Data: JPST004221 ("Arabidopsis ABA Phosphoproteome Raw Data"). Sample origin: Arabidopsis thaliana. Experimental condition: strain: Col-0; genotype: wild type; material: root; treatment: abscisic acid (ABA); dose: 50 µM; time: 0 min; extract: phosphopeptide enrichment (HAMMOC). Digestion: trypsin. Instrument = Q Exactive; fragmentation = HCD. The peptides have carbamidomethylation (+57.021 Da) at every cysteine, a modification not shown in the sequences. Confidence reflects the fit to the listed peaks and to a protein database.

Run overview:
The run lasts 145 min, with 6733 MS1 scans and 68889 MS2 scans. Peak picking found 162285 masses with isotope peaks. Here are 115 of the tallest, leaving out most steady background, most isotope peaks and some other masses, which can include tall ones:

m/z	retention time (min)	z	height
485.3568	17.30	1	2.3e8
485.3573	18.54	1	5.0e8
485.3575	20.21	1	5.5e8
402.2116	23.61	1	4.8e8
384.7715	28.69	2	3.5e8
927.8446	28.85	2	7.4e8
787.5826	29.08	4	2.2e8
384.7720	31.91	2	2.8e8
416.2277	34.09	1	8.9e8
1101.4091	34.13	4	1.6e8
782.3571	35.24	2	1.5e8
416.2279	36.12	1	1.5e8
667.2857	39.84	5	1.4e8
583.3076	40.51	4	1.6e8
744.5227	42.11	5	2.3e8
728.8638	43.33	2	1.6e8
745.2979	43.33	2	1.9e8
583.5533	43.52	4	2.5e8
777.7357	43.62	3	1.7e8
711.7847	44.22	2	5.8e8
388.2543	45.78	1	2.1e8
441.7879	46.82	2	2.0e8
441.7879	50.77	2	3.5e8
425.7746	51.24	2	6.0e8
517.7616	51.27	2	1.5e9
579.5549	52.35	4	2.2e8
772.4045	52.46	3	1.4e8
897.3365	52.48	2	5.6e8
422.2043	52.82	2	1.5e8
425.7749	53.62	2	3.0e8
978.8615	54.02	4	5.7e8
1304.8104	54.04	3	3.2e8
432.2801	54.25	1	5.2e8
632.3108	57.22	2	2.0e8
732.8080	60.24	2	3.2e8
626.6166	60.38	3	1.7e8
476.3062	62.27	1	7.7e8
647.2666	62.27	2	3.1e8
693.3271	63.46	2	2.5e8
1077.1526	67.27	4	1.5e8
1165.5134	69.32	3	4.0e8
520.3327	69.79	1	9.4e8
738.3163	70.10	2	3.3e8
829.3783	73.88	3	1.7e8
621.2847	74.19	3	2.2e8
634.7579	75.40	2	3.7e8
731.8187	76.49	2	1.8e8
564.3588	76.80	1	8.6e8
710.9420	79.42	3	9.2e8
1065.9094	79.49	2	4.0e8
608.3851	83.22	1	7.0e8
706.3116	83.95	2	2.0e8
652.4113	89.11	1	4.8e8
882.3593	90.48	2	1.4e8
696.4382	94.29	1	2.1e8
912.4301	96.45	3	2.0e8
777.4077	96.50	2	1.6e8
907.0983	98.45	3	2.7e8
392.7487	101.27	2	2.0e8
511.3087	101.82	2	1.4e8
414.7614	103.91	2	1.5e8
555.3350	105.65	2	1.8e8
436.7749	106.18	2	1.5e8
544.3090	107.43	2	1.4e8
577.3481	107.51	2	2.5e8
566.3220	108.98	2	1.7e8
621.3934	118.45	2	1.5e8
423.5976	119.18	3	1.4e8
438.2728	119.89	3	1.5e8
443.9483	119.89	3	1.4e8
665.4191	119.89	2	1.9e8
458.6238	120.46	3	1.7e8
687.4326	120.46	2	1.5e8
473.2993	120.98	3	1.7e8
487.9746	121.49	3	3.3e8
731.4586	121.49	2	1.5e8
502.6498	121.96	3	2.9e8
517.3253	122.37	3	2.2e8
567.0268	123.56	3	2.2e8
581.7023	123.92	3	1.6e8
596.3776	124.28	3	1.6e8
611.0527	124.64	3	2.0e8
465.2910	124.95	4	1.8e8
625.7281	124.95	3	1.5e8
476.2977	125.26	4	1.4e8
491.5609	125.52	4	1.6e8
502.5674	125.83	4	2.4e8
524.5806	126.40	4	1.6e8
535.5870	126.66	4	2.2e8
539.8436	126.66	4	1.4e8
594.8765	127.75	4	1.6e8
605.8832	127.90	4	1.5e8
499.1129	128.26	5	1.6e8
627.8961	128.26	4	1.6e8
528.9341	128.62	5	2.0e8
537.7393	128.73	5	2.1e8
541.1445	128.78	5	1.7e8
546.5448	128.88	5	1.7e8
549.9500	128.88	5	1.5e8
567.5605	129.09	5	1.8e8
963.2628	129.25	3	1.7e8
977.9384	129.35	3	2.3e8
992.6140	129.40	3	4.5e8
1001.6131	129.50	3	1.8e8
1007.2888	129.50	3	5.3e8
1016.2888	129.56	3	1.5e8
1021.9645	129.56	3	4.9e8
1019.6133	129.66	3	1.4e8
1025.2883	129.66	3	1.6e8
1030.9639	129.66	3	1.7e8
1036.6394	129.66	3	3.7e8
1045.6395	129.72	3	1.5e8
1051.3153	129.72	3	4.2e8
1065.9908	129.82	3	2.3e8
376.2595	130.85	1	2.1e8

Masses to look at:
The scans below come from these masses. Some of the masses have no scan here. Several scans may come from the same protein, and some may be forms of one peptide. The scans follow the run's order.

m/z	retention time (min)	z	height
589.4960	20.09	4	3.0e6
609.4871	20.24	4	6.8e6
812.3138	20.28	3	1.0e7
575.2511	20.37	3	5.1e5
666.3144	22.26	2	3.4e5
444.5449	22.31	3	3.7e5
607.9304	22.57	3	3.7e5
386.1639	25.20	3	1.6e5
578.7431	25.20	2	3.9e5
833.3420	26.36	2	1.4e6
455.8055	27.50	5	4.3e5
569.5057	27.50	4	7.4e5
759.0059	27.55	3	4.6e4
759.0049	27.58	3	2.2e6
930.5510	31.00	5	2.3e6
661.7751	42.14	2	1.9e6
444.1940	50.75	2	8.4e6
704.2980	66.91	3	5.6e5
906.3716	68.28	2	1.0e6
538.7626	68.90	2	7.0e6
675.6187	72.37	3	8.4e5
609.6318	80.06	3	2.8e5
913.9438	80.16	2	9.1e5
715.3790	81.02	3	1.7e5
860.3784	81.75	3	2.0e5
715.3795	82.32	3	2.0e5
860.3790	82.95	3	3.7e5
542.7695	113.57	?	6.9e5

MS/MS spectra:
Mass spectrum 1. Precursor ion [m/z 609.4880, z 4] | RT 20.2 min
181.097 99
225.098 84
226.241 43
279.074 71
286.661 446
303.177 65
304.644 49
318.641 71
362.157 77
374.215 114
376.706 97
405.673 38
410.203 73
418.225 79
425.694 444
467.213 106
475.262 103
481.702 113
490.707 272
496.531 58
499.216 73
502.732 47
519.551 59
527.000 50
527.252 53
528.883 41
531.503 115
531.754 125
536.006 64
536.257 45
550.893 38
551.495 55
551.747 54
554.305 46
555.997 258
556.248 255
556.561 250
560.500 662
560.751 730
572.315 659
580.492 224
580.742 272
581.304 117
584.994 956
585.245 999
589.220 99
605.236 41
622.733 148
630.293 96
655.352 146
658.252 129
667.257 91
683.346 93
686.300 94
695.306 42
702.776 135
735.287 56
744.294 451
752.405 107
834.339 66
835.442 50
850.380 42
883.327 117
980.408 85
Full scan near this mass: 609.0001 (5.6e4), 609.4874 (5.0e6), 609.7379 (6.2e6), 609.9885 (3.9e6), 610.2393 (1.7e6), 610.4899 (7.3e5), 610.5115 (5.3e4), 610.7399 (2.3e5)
Proposed sequence: HSHHHSSST[+79.9663]PSAAT[+79.9663]PT[+79.9663]PTAGAR [30%] or HSHHHSSS[+79.9663]TPSAAT[+79.9663]PT[+79.9663]PTAGAR [25%] or HSHHHS[+79.9663]SSTPSAAT[+79.9663]PT[+79.9663]PTAGAR [20%] or HSHHHSS[+79.9663]STPSAAT[+79.9663]PT[+79.9663]PTAGAR [15%]
Protein: Universal stress protein PHOS34 (PHOS34, Q8L4N1)
Peak labels for the first candidate:
ion	m/z
y3	303.18
y4	374.22
y5	475.26
y6	572.32
y6++	286.66
y8	850.38
y8++	425.69
b2	225.10
b3	362.16
b4	499.22
b5++	318.64
b7++	405.67
b12++	667.26
b13++	702.78
y6-H2O	554.31
y7-H3PO4	655.35
y8-H3PO4	752.41
y8-H3PO4++	376.71
y9-H3PO4++	467.21
y10-H3PO4++	502.73
y13-H3PO4++	630.29
b9-H3PO4	980.41
b9-H3PO4++	490.71
b11-H2O++	622.73
b12-H2O++	658.25
b14-H3PO4++	744.29
b16-H3PO4++	883.33
precursor-H3PO4++++	584.99
precursor-NH3++++	605.24
int T[+79.9663]P	279.07
precursor-H3PO4++++ iso1	585.25

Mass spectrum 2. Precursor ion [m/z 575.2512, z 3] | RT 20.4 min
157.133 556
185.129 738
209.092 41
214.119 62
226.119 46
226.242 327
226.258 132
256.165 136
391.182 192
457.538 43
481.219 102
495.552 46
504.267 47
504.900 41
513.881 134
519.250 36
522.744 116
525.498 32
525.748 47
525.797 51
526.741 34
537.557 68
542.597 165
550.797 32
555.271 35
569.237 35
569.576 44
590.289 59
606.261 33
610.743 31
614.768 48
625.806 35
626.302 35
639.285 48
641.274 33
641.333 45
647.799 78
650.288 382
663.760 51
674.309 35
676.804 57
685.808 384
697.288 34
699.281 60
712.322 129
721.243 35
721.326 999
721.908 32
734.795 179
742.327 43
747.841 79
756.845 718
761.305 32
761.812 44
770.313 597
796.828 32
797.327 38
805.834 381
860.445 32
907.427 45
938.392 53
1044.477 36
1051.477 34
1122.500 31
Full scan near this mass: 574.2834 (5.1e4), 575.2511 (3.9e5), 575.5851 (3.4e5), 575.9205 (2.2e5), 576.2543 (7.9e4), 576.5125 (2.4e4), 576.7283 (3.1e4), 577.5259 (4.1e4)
Proposed sequence: IAAAAS[+79.9663]DHHEHIKDE [99%]
Protein: Universal stress protein PHOS34 (PHOS34, Q8L4N1)
Peak labels:
ion	m/z
y3	391.18
y4	504.27
y7	907.43
y8	1044.48
y8++	522.74
y10++	663.76
y11++	699.28
y12++	734.80
y13++	770.31
y13+++	513.88
y14++	805.83
y14+++	537.56
b2	185.13
b3	256.17
b11++	610.74
y10-H3PO4++	614.77
y11-H3PO4++	650.29
y12-H3PO4++	685.81
y13-H3PO4++	721.33
y13-H2O++	761.31
y14-H3PO4++	756.85
y14-H2O++	796.83
y14-NH3++	797.33
b11-H3PO4	1122.50
a2	157.13
precursor-H3PO4+++	542.60
precursor-NH3+++	569.58
int AAA	214.12
y13-H2O++ iso1	761.81

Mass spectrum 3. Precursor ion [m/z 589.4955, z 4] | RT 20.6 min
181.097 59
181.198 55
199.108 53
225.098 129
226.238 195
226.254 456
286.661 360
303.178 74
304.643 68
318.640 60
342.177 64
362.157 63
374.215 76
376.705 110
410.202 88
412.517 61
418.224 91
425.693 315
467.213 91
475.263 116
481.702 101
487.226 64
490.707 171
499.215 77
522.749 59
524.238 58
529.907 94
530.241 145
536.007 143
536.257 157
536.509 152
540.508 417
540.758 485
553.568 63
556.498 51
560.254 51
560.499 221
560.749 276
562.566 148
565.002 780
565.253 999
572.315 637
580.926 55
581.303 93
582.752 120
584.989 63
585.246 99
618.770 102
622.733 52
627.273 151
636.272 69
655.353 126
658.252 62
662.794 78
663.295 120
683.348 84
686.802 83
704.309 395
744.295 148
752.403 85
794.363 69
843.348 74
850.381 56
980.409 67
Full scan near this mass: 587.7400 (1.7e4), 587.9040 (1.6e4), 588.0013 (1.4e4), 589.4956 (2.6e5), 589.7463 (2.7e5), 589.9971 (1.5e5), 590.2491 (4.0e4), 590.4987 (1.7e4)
Proposed sequence: HSHHHSSSTPSAAT[+79.9663]PT[+79.9663]PTAGAR [75%] or HSHHHSSST[+79.9663]PSAATPT[+79.9663]PTAGAR [5%] or HSHHHSSS[+79.9663]TPSAATPT[+79.9663]PTAGAR [5%] or HSHHHS[+79.9663]SSTPSAATPT[+79.9663]PTAGAR [5%]
Protein: Universal stress protein PHOS34 (PHOS34, Q8L4N1)
Peak labels for the first candidate:
ion	m/z
y3	303.18
y4	374.22
y5	475.26
y6	572.32
y6++	286.66
y8	850.38
y8++	425.69
b2	225.10
b3	362.16
b4	499.22
b5	636.27
b5++	318.64
b12++	627.27
b13++	662.79
y7-H3PO4	655.35
y8-H3PO4	752.40
y8-H3PO4++	376.71
y9-H3PO4++	467.21
b9-H2O	980.41
b9-H2O++	490.71
b11-H2O++	582.75
b14-H3PO4++	704.31
b14-H2O++	744.30
b16-H3PO4++	843.35
precursor-H3PO4++++	565.00
precursor-H2O++++	584.99
precursor-NH3++++	585.25
int TP-H2O	181.10
int TP	199.11
precursor-H3PO4++++ iso1	565.25
b13++ iso1	663.30

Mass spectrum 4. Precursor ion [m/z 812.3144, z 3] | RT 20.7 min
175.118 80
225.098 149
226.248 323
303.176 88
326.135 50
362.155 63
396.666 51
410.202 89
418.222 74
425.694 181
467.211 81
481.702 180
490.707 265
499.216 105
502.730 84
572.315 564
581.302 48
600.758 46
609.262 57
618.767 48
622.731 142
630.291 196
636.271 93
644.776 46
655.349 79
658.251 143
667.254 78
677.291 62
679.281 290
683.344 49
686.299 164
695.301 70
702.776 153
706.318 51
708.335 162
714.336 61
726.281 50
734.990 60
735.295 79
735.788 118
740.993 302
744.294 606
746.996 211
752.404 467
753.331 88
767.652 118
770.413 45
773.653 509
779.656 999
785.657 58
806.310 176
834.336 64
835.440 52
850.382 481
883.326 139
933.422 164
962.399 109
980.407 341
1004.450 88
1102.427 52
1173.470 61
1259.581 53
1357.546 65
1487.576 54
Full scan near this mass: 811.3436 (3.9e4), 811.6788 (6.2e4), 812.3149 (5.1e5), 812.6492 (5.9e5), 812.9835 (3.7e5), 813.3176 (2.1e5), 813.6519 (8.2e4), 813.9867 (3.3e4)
Proposed sequence: HSHHHS[+79.9663]SSTPSAAT[+79.9663]PT[+79.9663]PTAGAR [50%] or HSHHHSS[+79.9663]STPSAAT[+79.9663]PT[+79.9663]PTAGAR [35%] or HSHHHSSST[+79.9663]PSAAT[+79.9663]PT[+79.9663]PTAGAR [5%] or HSHHHSSS[+79.9663]TPSAAT[+79.9663]PT[+79.9663]PTAGAR [5%]
Protein: Universal stress protein PHOS34 (PHOS34, Q8L4N1)
Peak labels for the first candidate:
ion	m/z
y1	175.12
y3	303.18
y6	572.32
y7	753.33
y8	850.38
y8++	425.69
y10	1102.43
y11	1173.47
y13	1357.55
y13++	679.28
b2	225.10
b3	362.16
b4	499.22
b5	636.27
b12++	667.25
b13++	702.78
y7-H3PO4	655.35
y8-H3PO4	752.40
y9-H3PO4	933.42
y9-H3PO4++	467.21
y10-H3PO4	1004.45
y10-H3PO4++	502.73
y13-H3PO4	1259.58
y13-H3PO4++	630.29
b7-H3PO4++	396.67
b9-H3PO4	980.41
b9-H3PO4++	490.71
b11-H2O++	622.73
b12-H2O++	658.25
b14-H3PO4	1487.58
b14-H3PO4++	744.29
b16-H3PO4++	883.33
precursor-H3PO4+++	779.66
precursor-H2O+++	806.31

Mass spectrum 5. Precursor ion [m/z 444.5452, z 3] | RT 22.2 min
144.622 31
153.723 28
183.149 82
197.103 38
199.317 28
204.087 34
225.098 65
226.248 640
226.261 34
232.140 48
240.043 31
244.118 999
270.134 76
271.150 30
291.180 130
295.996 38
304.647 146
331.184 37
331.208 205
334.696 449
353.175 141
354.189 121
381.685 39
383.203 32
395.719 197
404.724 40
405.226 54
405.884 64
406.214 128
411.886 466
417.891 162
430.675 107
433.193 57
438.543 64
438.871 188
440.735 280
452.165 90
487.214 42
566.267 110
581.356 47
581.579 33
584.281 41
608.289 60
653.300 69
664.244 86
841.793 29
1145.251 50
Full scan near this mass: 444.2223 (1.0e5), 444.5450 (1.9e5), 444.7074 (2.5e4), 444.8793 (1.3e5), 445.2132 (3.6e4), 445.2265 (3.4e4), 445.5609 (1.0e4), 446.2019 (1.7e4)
Proposed sequence: NRT[+79.9663]PDSHLVGR [99%]
Protein: Pumilio homolog 4 (APUM4, Q9SS47)
Peak labels:
ion	m/z
y2	232.14
y3	331.21
y5	581.36
y5++	291.18
y6++	334.70
y8++	440.74
b2	271.15
b3	452.17
b5	664.24
y7-H2O++	383.20
b3-H3PO4	354.19
b5-H3PO4	566.27
b6-H3PO4	653.30
precursor-H3PO4+++	411.89
precursor-H2O+++	438.54
precursor-NH3+++	438.87
int SH-CO	197.10
int SH	225.10

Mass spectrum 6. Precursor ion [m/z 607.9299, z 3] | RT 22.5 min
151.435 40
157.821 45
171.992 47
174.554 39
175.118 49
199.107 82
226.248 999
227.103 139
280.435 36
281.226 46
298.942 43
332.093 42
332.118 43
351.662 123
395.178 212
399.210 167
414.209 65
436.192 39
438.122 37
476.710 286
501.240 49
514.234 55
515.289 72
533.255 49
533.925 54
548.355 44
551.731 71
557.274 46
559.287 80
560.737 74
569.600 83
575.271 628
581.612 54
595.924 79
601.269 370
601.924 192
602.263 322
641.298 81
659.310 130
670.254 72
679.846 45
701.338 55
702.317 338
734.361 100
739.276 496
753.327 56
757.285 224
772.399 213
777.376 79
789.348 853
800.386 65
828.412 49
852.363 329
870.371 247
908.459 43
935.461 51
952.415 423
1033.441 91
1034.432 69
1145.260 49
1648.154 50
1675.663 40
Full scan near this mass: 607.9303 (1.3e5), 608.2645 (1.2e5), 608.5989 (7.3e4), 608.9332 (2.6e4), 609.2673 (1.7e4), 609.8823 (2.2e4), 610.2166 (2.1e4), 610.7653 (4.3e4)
Proposed sequence: RTSS[+79.9663]SASLYSTSDHSR [35%] or RTS[+79.9663]SSASLYSTSDHSR [25%] or RTSSS[+79.9663]ASLYSTSDHSR [20%] or RT[+79.9663]SSSASLYSTSDHSR [10%]
Protein: Pumilio homolog 4 (APUM4, Q9SS47)
Peak labels for the first candidate:
ion	m/z
y1	175.12
y3	399.21
y4	514.23
y5	601.27
y6	702.32
y6++	351.66
y7	789.35
y7++	395.18
y8	952.42
y8++	476.71
y9++	533.26
b6	670.25
b7	757.29
b8	870.37
b9	1033.44
b10++	560.74
b4-H3PO4	414.21
b5-H3PO4	501.24
b7-H3PO4	659.31
b7-H2O	739.28
b8-H3PO4	772.40
b8-H2O	852.36
b9-H3PO4	935.46
b10-H2O++	551.73
precursor-H3PO4+++	575.27
precursor-H2O+++	601.92
precursor-H2O+++ iso1	602.26

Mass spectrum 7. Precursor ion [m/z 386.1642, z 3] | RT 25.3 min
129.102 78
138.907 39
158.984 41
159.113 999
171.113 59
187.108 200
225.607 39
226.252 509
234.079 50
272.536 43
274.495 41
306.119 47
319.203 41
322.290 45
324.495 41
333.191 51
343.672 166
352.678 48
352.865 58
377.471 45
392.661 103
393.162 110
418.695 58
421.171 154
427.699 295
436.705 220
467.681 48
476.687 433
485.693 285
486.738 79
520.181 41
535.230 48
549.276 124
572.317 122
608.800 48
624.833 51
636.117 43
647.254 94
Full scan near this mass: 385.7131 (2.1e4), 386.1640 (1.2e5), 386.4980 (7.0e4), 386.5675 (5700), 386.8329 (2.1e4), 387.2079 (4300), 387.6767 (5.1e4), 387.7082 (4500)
Proposed sequence: SVEGHS[+79.9663]FTGR [90%] or SVEGHSFT[+79.9663]GR [5%]
Protein: Autophagy-related protein 13a (ATG13A, Q9SCK0)
Peak labels for the first candidate:
ion	m/z
y3	333.19
y5	647.25
y6++	392.66
y7++	421.17
y8++	485.69
y9++	535.23
b2	187.11
y5-H3PO4	549.28
y6-H3PO4++	343.67
y8-H3PO4++	436.71
y8-H2O++	476.69
a2	159.11

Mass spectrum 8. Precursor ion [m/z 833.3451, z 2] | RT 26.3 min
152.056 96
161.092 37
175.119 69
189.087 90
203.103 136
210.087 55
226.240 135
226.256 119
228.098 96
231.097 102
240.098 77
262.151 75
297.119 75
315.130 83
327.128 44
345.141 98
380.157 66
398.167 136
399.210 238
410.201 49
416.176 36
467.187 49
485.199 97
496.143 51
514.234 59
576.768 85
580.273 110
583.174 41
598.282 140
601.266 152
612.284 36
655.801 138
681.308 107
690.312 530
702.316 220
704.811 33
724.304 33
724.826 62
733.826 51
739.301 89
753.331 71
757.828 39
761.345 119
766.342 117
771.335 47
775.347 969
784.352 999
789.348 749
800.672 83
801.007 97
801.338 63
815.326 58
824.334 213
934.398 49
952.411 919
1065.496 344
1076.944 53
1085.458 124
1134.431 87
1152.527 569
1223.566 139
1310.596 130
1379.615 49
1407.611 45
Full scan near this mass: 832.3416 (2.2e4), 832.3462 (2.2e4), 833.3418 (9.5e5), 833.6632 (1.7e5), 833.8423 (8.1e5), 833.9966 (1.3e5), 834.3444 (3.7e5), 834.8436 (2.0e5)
Proposed sequence: TSS[+79.9663]SASLYSTSDHSR [99%]
Protein: Pumilio homolog 4 (APUM4, Q9SS47)
Peak labels:
ion	m/z
y1	175.12
y2	262.15
y3	399.21
y4	514.23
y5	601.27
y6	702.32
y7	789.35
y8	952.41
y9	1065.50
y10	1152.53
y10++	576.77
y11	1223.57
y11++	612.28
y12	1310.60
y12++	655.80
y13++	739.30
b2	189.09
y7-H2O	771.34
y8-H2O	934.40
y13-H3PO4	1379.62
y13-H3PO4++	690.31
y14-H3PO4++	733.83
b4-H3PO4	345.14
b5-H3PO4	416.18
b5-H2O	496.14
b6-H2O	583.17
b11-H2O	1134.43
a2	161.09
precursor-H3PO4++	784.35
precursor-H2O++	824.33

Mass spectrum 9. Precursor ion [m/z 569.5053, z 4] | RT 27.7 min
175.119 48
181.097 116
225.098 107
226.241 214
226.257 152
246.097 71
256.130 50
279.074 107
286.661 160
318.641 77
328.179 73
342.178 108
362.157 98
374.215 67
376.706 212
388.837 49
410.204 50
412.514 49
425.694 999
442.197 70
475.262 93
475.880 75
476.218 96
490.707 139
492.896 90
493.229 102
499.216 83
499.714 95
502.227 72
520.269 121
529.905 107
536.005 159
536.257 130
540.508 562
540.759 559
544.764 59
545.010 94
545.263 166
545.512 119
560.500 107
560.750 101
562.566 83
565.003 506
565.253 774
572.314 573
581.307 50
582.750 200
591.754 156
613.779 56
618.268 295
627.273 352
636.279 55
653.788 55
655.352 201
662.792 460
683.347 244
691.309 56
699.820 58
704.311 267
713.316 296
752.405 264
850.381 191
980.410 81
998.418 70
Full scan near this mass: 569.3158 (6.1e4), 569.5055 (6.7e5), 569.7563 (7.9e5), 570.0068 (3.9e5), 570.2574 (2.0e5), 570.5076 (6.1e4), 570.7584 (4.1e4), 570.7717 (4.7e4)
Proposed sequence: HSHHHSSSTPSAATPT[+79.9663]PTAGAR [99%]
Protein: Universal stress protein PHOS34 (PHOS34, Q8L4N1)
Peak labels:
ion	m/z
y1	175.12
y4	374.22
y5	475.26
y6	572.31
y6++	286.66
y8	850.38
y8++	425.69
y9++	476.22
b2	225.10
b3	362.16
b4	499.22
b5	636.28
b5++	318.64
b9	998.42
b9++	499.71
b11++	591.75
b12++	627.27
b13++	662.79
b13+++	442.20
b14++	713.32
b14+++	475.88
y7-H3PO4	655.35
y7-H3PO4++	328.18
y8-H3PO4	752.41
y8-H3PO4++	376.71
b5-H2O	618.27
b9-H2O	980.41
b9-H2O++	490.71
b11-H2O++	582.75
b13-H2O++	653.79
b14-H2O++	704.31
precursor-H3PO4++++	545.01
precursor-H2O++++	565.00
precursor-NH3++++	565.25
int PSA	256.13
int PT[+79.9663]	279.07
precursor-H3PO4++++ iso1	545.26
precursor-H3PO4++++ iso2	545.51

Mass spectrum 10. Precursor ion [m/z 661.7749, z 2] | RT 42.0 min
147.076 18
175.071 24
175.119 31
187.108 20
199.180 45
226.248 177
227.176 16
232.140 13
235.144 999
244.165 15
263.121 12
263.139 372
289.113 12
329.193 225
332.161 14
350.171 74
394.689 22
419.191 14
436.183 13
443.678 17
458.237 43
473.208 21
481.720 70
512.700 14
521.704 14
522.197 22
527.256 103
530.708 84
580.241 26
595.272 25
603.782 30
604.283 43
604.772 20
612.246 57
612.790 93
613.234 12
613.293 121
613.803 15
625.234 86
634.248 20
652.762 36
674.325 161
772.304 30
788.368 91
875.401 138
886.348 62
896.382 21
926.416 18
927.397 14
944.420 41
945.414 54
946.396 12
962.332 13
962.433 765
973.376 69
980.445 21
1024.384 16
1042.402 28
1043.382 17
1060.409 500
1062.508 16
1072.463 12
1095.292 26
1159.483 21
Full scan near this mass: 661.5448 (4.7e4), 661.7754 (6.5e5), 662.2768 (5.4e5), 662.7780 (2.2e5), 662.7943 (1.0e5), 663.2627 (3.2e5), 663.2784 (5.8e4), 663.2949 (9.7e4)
Proposed sequence: YVSSNFS[+79.9663]EPGR [99%]
Protein: Autophagy-related protein 13a (ATG13A, Q9SCK0)
Peak labels:
ion	m/z
y1	175.12
y2	232.14
y3	329.19
y4	458.24
y5	625.23
y6	772.30
y7	886.35
y7++	443.68
y8	973.38
y9	1060.41
y9++	530.71
y10	1159.48
y10++	580.24
b2	263.14
b3	350.17
y5-H3PO4	527.26
y6-H3PO4	674.33
y7-H3PO4	788.37
y7-H3PO4++	394.69
y8-H3PO4	875.40
y9-H3PO4	962.43
y9-H2O	1042.40
y9-NH3	1043.38
y9-H3PO4++	481.72
y9-H2O++	521.70
y9-NH3++	522.20
b3-H2O	332.16
b4-H2O	419.19
b8-H3PO4	896.38
a2	235.14
precursor-H3PO4++	612.79
int SS-CO	147.08
int SS	175.07
int VS	187.11
int SSN	289.11
int SSNF	436.18
precursor-H3PO4++ iso1	613.29

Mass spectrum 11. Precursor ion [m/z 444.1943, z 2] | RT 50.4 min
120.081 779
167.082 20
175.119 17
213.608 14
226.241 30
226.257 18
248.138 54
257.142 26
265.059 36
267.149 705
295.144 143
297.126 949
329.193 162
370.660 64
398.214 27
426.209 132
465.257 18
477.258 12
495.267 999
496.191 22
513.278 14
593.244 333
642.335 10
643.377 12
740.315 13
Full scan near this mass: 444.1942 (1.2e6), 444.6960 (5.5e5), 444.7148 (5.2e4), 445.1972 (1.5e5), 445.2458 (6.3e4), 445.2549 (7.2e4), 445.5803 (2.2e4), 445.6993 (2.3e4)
Proposed sequence: FFPS[+79.9663]PGR [99%]
Protein: Autophagy-related protein 13a (ATG13A, Q9SCK0)
Peak labels:
ion	m/z
y1	175.12
y3	329.19
y4	496.19
y5	593.24
y5++	297.13
y6	740.32
y6++	370.66
b2	295.14
y4-H3PO4	398.21
y5-H3PO4	495.27
y5-H3PO4++	248.14
y6-H3PO4	642.34
a2	267.15
int PS[+79.9663]	265.06
imm(F)	120.08

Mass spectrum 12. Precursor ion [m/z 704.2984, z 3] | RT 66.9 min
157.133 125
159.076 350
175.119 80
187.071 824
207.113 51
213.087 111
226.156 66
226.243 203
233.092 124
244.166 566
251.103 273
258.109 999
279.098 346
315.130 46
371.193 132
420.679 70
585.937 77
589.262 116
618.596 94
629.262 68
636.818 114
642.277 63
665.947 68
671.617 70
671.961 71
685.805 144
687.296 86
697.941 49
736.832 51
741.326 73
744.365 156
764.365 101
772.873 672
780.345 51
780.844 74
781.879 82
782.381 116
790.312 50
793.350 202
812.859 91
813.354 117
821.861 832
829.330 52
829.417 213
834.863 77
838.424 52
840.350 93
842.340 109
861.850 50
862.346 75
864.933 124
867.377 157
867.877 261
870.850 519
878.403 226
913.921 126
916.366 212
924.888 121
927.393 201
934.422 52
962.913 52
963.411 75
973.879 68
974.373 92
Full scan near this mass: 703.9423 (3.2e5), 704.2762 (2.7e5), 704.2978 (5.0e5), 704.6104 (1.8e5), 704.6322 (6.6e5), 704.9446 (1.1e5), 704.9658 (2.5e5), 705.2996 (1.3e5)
Proposed sequence: DAALGSQLS[+79.9663]RPAS[+79.9663]CNTFR [70%] or DAALGSQLS[+79.9663]RPASCNT[+79.9663]FR [10%] or DAALGSQLSRPAS[+79.9663]CNT[+79.9663]FR [5%]
Protein: Pumilio homolog 4 (APUM4, Q9SS47)
Peak labels for the first candidate:
ion	m/z
y1	175.12
y13++	842.34
y14++	870.85
y15++	927.39
y15+++	618.60
y16++	962.91
y16+++	642.28
b2	187.07
b3	258.11
b4	371.19
y8-H3PO4	934.42
y10-H3PO4++	629.26
y11-H3PO4++	685.81
y12-NH3++	790.31
y13-H3PO4++	793.35
y14-H3PO4++	821.86
y14-H2O++	861.85
y14-NH3++	862.35
y15-H3PO4++	878.40
y16-H3PO4++	913.92
a2	159.08
y16++ iso1	963.41

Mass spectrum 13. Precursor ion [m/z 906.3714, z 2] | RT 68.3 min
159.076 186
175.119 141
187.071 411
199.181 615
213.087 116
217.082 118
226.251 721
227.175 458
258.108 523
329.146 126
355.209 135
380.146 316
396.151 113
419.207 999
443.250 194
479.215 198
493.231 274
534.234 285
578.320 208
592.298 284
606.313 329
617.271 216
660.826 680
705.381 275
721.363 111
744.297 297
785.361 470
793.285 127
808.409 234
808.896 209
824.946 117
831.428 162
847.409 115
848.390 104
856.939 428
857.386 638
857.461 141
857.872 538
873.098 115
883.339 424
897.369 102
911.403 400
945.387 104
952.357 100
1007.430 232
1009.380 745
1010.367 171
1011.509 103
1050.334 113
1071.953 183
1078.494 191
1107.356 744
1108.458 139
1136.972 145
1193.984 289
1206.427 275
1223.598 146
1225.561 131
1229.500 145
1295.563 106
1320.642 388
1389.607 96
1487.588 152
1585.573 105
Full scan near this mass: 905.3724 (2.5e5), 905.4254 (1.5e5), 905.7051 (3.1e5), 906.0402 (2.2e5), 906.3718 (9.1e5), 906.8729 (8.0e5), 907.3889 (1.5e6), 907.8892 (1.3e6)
Proposed sequence: IITDYVGS[+79.9663]PAT[+79.9663]DPM[+15.9949]R [99%]
Protein: Autophagy-related protein 13a (ATG13A, Q9SCK0)
Peak labels:
ion	m/z
y1	175.12
y3	419.21
y4	534.23
y7	883.34
y8	1050.33
y9	1107.36
y10	1206.43
y13	1585.57
y13++	793.29
b2	227.18
b4	443.25
b5	606.31
b6	705.38
y3-CH4SO	355.21
y5-H3PO4	617.27
y7-H3PO4	785.36
y8-H3PO4	952.36
y9-H3PO4	1009.38
y10-H3PO4	1108.46
y13-H3PO4	1487.59
y13-H3PO4++	744.30
b8-H3PO4	831.43
b12-H3PO4	1295.56
a2	199.18
a5	578.32
precursor-H3PO4++	857.39
precursor-H2O++	897.37
int DP	213.09
int TD	217.08
int TDY	380.15
int TDYV	479.22
int ITDY	493.23

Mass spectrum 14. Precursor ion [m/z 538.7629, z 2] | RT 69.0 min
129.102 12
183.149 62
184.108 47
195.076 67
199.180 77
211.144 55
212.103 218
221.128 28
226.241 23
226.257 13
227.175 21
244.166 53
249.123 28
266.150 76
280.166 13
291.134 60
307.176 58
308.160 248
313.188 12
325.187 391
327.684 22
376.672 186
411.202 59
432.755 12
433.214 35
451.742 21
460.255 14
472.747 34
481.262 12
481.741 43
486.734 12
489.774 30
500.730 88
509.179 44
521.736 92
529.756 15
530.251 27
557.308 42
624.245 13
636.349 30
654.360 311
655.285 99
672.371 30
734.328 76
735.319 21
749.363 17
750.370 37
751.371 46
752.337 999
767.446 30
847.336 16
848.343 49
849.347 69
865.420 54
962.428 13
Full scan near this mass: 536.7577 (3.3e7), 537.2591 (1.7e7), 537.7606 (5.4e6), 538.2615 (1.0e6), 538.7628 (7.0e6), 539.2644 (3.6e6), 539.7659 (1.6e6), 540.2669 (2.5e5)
Proposed sequence: NPLPPFS[+79.9663]PK [99%]
Protein: Autophagy-related protein 13a (ATG13A, Q9SCK0)
Peak labels:
ion	m/z
y2	244.17
y5	655.29
y6	752.34
y6++	376.67
y7	865.42
y7++	433.21
y8++	481.74
b2	212.10
b3	325.19
y1-H2O	129.10
y3-H3PO4	313.19
y4-H3PO4	460.26
y5-H3PO4	557.31
y6-H3PO4	654.36
y6-H2O	734.33
y6-H3PO4++	327.68
y7-H3PO4	767.45
y8-H3PO4++	432.76
b2-NH3	195.08
b3-H2O	307.18
b3-NH3	308.16
a2	184.11
precursor-H3PO4++	489.77
precursor-H2O++	529.76
precursor-NH3++	530.25
int PL-CO	183.15
int PL	211.14
int PPFS[+79.9663]	509.18

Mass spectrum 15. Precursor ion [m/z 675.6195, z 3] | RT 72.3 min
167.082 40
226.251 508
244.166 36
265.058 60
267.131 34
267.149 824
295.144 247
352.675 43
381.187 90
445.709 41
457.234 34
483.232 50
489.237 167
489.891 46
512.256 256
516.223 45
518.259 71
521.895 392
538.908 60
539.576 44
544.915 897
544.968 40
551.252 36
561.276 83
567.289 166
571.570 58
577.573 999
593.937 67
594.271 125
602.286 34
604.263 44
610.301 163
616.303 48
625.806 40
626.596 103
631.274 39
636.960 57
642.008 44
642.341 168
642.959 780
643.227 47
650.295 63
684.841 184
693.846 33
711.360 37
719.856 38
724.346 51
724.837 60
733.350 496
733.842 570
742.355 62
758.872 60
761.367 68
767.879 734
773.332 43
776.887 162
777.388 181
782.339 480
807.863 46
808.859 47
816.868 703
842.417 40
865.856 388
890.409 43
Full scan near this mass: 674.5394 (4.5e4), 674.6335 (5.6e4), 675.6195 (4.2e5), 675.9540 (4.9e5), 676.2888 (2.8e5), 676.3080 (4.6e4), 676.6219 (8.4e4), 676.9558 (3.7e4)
Proposed sequence: FFPS[+79.9663]PGRS[+79.9663]VEGHSFTGR [90%]
Protein: Autophagy-related protein 13a (ATG13A, Q9SCK0)
Peak labels:
ion	m/z
y5	567.29
y6++	352.68
y7	761.37
y7++	381.19
y8	890.41
y8++	445.71
y15++	865.86
y15+++	577.57
y16+++	626.60
b2	295.14
y13-H3PO4++	684.84
y15-H3PO4++	816.87
a2	267.15
precursor-H3PO4+++	642.96

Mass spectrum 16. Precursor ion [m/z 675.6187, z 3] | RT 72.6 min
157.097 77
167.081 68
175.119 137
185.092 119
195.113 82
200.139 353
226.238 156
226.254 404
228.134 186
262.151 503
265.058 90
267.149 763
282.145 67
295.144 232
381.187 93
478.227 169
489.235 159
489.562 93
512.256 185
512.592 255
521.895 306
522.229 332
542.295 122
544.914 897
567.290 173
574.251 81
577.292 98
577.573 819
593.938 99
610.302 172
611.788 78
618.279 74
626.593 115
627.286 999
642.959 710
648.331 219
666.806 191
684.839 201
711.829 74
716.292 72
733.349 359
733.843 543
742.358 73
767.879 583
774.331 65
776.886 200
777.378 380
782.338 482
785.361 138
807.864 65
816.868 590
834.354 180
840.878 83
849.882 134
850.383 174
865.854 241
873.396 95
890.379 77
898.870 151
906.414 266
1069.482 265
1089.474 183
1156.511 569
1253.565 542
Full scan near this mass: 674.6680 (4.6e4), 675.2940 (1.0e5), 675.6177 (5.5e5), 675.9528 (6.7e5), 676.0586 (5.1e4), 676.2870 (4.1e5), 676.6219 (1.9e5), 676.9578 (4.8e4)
Same precursor as scan 15 and at about the same time. The peaks in common include that scan's b2, y5, y7++, y15++, y15+++ and y16+++.
Proposed sequence: FFPS[+79.9663]PGRS[+79.9663]VEGHSFTGR [90%]
Protein: Autophagy-related protein 13a (ATG13A, Q9SCK0)
Peak labels:
ion	m/z
y1	175.12
y5	567.29
y7++	381.19
y15++	865.85
y15+++	577.57
y16+++	626.59
b2	295.14
y8-NH3	873.40
y13-H3PO4++	684.84
y15-H3PO4++	816.87
a2	267.15
precursor-H3PO4+++	642.96

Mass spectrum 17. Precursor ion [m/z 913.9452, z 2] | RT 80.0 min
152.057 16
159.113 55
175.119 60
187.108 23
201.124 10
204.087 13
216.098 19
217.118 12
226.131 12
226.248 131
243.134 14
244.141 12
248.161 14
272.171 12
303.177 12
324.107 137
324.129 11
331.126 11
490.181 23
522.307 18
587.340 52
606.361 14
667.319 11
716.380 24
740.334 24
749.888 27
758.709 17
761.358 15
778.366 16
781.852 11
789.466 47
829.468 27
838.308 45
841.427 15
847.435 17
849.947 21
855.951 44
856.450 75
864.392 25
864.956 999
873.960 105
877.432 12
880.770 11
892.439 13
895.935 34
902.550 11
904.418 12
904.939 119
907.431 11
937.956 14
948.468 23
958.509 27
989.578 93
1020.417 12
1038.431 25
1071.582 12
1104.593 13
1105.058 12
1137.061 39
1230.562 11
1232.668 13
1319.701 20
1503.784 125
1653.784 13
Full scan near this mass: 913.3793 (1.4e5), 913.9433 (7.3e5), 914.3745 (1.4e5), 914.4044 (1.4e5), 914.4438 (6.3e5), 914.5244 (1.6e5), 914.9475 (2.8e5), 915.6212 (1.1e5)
Proposed sequence: RS[+79.9663]PSSQDSLPGIALYR [98%]
Protein: Autophagy-related protein 13a (ATG13A, Q9SCK0)
Peak labels:
ion	m/z
y1	175.12
y4	522.31
y7	789.47
y8	902.55
y9	989.58
y10	1104.59
y11	1232.67
y12	1319.70
y14	1503.78
b2	324.11
b7	838.31
b9	1038.43
b2-H3PO4	226.13
b4-H2O	490.18
b7-H3PO4	740.33
b9-H2O	1020.42
precursor-H3PO4++	864.96
precursor-H2O++	904.94
int SL	201.12
int SQ	216.10
int SQD	331.13

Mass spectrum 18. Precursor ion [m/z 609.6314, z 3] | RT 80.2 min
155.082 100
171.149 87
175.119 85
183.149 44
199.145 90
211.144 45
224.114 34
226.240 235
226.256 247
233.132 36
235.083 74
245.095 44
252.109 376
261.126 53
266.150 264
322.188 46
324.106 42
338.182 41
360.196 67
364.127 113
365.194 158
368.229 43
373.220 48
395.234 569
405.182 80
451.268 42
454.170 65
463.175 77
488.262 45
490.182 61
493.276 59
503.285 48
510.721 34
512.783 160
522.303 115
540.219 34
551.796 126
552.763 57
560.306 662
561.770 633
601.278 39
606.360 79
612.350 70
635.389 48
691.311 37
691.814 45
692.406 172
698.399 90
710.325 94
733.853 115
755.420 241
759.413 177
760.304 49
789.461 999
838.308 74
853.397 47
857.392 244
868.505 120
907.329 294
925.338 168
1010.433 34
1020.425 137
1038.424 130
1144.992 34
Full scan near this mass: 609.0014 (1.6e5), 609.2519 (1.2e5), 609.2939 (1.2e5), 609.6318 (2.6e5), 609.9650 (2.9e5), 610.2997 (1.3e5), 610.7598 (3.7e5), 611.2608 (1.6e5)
Same neutral mass as scan 17, at another charge and at about the same time. Recurring here: that scan's b2, b7, b9, y1, y4 and y7.
Proposed sequence: RS[+79.9663]PSSQDSLPGIALYR [95%]
Protein: Autophagy-related protein 13a (ATG13A, Q9SCK0)
Peak labels:
ion	m/z
y1	175.12
y2	338.18
y3	451.27
y4	522.30
y5	635.39
y6	692.41
y7	789.46
y7++	395.23
b2	324.11
b7	838.31
b8	925.34
b8++	463.18
b9	1038.42
b4-H2O	490.18
b8-H2O	907.33
b8-H2O++	454.17
a9	1010.43

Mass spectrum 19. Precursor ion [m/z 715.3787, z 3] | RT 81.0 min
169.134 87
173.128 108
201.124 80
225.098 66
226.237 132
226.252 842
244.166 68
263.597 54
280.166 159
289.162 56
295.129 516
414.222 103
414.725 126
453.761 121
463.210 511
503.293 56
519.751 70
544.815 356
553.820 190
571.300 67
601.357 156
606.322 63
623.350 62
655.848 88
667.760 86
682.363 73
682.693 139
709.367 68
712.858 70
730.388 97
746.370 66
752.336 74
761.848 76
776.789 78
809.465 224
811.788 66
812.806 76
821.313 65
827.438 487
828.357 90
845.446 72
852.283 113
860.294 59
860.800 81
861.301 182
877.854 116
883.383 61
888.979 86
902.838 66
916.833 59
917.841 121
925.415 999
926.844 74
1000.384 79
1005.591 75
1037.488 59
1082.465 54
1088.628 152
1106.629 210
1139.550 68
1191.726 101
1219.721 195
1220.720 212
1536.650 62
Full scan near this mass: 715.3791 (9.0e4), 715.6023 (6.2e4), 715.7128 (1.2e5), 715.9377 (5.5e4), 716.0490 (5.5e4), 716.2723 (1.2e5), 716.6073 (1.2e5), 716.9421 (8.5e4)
Proposed sequence: INVRPGTAPVTIPSS[+79.9663]ATLNR [55%] or INVRPGTAPVTIPS[+79.9663]SATLNR [25%] or INVRPGTAPVTIPSSAT[+79.9663]LNR [10%]
Protein: Autophagy-related protein 13a (ATG13A, Q9SCK0)
Peak labels for the first candidate:
ion	m/z
y2	289.16
y4	503.29
y7	828.36
y8	925.42
y8++	463.21
y9++	519.75
y10	1139.55
b8	809.47
b9++	453.76
b10	1005.59
b11	1106.63
b11++	553.82
b12	1219.72
y7-H3PO4	730.39
y8-H3PO4	827.44
y8-H3PO4++	414.22
b11-H2O	1088.63
b11-H2O++	544.82
b12-H2O++	601.36
a12	1191.73
precursor-H2O+++	709.37
int VT-CO	173.13
int VT	201.12
b12 iso1	1220.72

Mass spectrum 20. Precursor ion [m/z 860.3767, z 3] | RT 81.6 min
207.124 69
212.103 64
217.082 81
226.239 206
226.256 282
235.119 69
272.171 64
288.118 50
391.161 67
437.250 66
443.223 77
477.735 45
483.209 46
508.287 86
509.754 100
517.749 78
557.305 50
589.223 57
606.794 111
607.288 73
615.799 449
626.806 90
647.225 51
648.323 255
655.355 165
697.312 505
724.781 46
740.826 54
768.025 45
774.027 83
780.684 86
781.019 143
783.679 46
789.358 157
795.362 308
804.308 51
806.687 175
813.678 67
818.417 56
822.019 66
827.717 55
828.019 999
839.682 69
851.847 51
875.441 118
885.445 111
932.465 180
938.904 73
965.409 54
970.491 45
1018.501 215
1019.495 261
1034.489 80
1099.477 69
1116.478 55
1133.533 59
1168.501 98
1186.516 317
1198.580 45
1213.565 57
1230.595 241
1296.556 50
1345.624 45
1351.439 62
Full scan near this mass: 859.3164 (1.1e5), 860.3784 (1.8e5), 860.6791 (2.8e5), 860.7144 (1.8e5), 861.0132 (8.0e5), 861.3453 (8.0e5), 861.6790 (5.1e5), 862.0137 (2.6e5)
Proposed sequence: TDAFGDNHQLSPPFS[+79.9663]PSGSPSTPR [65%] or TDAFGDNHQLSPPFSPSGS[+79.9663]PSTPR [20%] or TDAFGDNHQLSPPFSPS[+79.9663]GSPSTPR [5%]
Protein: Autophagy-related protein 13a (ATG13A, Q9SCK0)
Peak labels for the first candidate:
ion	m/z
y2	272.17
y5	557.31
y9	885.45
y9++	443.22
y12	1296.56
y13++	697.31
y14++	740.83
b2	217.08
b3	288.12
b10	1099.48
b11	1186.52
y10-H3PO4++	477.74
y12-H3PO4	1198.58
y13-H3PO4++	648.32
b6-H2O	589.22
b11-H2O	1168.50
precursor-H3PO4+++	827.72
int DAFG	391.16

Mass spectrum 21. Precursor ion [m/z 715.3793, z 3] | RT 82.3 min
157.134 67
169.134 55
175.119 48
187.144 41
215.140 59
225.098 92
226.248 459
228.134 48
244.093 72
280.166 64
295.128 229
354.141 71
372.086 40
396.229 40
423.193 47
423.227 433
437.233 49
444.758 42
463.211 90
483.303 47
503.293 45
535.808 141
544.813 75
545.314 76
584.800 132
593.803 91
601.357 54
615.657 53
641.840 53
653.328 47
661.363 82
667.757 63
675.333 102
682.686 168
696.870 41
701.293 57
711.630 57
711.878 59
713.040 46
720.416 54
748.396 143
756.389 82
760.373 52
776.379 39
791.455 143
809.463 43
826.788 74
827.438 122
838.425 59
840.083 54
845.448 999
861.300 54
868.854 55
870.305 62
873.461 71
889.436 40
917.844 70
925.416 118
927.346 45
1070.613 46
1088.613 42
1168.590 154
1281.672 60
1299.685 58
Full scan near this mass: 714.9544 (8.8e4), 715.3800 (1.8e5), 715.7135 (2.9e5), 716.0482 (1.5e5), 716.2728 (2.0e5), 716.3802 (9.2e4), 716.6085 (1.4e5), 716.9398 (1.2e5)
Proposed sequence: INVRPGT[+79.9663]APVTIPSSATLNR [99%]
Protein: Autophagy-related protein 13a (ATG13A, Q9SCK0)
Peak labels:
ion	m/z
y1	175.12
y4	503.29
y6	661.36
y7	748.40
y8	845.45
y8++	423.23
b2	228.13
b4	483.30
b8	889.44
b11++	593.80
b12	1299.69
y8-H2O	827.44
b7-H3PO4	720.42
b8-H3PO4	791.46
b8-H3PO4++	396.23
b9-H3PO4++	444.76
b11-H3PO4	1088.61
b11-H2O	1168.59
b11-H3PO4++	544.81
b11-H2O++	584.80
b12-H2O	1281.67
b12-H3PO4++	601.36
int TI-CO	187.14
int TI	215.14
b11-H3PO4++ iso1	545.31

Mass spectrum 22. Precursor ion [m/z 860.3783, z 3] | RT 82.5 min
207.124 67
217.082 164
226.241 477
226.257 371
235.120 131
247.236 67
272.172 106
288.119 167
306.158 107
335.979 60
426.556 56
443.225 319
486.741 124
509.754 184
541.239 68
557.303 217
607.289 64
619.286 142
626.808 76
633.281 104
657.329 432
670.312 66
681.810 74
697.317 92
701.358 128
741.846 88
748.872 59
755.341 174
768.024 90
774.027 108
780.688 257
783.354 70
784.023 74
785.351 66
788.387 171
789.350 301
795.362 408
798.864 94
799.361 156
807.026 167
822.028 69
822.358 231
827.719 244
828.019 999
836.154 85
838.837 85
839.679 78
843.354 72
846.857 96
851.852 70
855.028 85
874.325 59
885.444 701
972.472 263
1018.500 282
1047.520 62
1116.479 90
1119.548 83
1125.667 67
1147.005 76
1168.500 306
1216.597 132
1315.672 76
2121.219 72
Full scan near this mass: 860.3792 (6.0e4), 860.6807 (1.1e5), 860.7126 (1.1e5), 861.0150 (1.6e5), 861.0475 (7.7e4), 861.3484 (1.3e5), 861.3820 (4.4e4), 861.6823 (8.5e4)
Proposed sequence: TDAFGDNHQLS[+79.9663]PPFSPSGSPSTPR [90%]
Protein: Autophagy-related protein 13a (ATG13A, Q9SCK0)
Peak labels:
ion	m/z
y2	272.17
y5	557.30
y7	701.36
y8	788.39
y9	885.44
y9++	443.23
y10	972.47
y10++	486.74
y11	1119.55
y12	1216.60
y13++	657.33
b2	217.08
b3	288.12
b10-H2O++	541.24
b11-H3PO4	1168.50
b12-H3PO4++	633.28
b13-H3PO4++	681.81
b14-H3PO4++	755.34
b15-H3PO4++	798.86
b15-H2O++	838.84
precursor-H3PO4+++	827.72
b15-H3PO4++ iso1	799.36

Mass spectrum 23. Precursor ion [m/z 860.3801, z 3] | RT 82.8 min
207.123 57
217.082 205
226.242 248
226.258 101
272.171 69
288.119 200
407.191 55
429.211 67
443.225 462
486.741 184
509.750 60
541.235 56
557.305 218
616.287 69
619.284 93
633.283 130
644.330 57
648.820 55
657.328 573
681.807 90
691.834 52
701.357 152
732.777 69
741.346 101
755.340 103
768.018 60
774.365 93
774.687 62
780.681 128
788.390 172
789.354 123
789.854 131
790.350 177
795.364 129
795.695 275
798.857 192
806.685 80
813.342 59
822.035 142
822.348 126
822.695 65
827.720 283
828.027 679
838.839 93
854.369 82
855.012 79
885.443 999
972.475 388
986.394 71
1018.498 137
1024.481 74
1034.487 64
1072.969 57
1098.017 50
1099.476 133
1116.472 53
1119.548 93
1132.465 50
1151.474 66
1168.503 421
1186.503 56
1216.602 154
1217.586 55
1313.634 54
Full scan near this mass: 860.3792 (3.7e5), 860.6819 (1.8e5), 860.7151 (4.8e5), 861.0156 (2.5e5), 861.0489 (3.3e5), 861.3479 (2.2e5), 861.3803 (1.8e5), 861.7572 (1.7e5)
The same precursor as scan 22 and at about the same time. Recurring here: scan 22's y8, y9, y9++, y10, y10++, y11, y12 and y13++.
Proposed sequence: TDAFGDNHQLS[+79.9663]PPFSPSGSPSTPR [99%]
Protein: Autophagy-related protein 13a (ATG13A, Q9SCK0)
Peak labels:
ion	m/z
y2	272.17
y5	557.31
y6	644.33
y7	701.36
y8	788.39
y9	885.44
y9++	443.23
y10	972.48
y10++	486.74
y11	1119.55
y12	1216.60
y13	1313.63
y13++	657.33
y20++	1072.97
b2	217.08
b3	288.12
b9	986.39
b10	1099.48
y13-NH3++	648.82
y14-H3PO4++	691.83
b10-H2O++	541.24
b11-H3PO4	1168.50
b12-H3PO4++	633.28
b13-H3PO4++	681.81
b14-H3PO4++	755.34
b15-H3PO4++	798.86
b15-H2O++	838.84
precursor-H3PO4+++	827.72
precursor-H2O+++	854.37
int PPFS	429.21

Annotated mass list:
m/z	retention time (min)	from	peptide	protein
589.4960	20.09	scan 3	HSHHHSSSTPSAAT[+79.9663]PT[+79.9663]PTAGAR (site uncertain)	PHOS34
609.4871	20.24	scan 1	HSHHHSSST[+79.9663]PSAAT[+79.9663]PT[+79.9663]PTAGAR (site uncertain)	PHOS34
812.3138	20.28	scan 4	HSHHHS[+79.9663]SSTPSAAT[+79.9663]PT[+79.9663]PTAGAR (site uncertain)	PHOS34
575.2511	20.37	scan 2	IAAAAS[+79.9663]DHHEHIKDE	PHOS34
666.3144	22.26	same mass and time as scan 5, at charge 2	NRT[+79.9663]PDSHLVGR	APUM4
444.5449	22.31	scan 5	NRT[+79.9663]PDSHLVGR	APUM4
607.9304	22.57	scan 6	RTSS[+79.9663]SASLYSTSDHSR (site uncertain)	APUM4
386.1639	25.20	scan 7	SVEGHS[+79.9663]FTGR (site uncertain)	ATG13A
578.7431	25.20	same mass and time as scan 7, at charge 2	SVEGHS[+79.9663]FTGR (site uncertain)	ATG13A
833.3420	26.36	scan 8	TSS[+79.9663]SASLYSTSDHSR	APUM4
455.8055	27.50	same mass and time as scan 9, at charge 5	HSHHHSSSTPSAATPT[+79.9663]PTAGAR	PHOS34
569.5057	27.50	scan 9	HSHHHSSSTPSAATPT[+79.9663]PTAGAR	PHOS34
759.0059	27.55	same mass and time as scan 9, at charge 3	HSHHHSSSTPSAATPT[+79.9663]PTAGAR	PHOS34
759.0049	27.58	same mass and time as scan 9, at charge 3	HSHHHSSSTPSAATPT[+79.9663]PTAGAR	PHOS34
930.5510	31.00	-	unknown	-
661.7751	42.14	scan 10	YVSSNFS[+79.9663]EPGR	ATG13A
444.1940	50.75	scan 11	FFPS[+79.9663]PGR	ATG13A
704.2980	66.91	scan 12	DAALGSQLS[+79.9663]RPAS[+79.9663]CNTFR (site uncertain)	APUM4
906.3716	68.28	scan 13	IITDYVGS[+79.9663]PAT[+79.9663]DPM[+15.9949]R	ATG13A
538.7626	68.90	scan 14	NPLPPFS[+79.9663]PK	ATG13A
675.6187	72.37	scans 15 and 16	FFPS[+79.9663]PGRS[+79.9663]VEGHSFTGR	ATG13A
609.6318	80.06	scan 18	RS[+79.9663]PSSQDSLPGIALYR	ATG13A
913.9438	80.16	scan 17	RS[+79.9663]PSSQDSLPGIALYR	ATG13A
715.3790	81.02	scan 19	INVRPGTAPVTIPSS[+79.9663]ATLNR (site uncertain)	ATG13A
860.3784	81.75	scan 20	TDAFGDNHQLSPPFS[+79.9663]PSGSPSTPR (site uncertain)	ATG13A
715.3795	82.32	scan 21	INVRPGT[+79.9663]APVTIPSSATLNR	ATG13A
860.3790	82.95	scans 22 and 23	TDAFGDNHQLS[+79.9663]PPFSPSGSPSTPR	ATG13A
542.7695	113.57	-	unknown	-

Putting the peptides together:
- Scans 1, 2, 3, 4 and 9: 2 peptides of Universal stress protein PHOS34 (PHOS34, Q8L4N1). These scans cover residues 23-44 and 246-260 of its 260 residues.
- Scans 5, 6, 8 and 12: 4 peptides of Pumilio homolog 4 (APUM4, Q9SS47). These scans cover residues 237-254, 303-313 and 439-454 of its 1003 residues.
- Scans 7, 10, 11, 13, 14, 15, 16, 17, 18, 19, 20, 21, 22 and 23: 9 peptides of Autophagy-related protein 13a (ATG13A, Q9SCK0). These scans cover residues 241-272, 327-350, 360-399 and 403-418 of its 603 residues.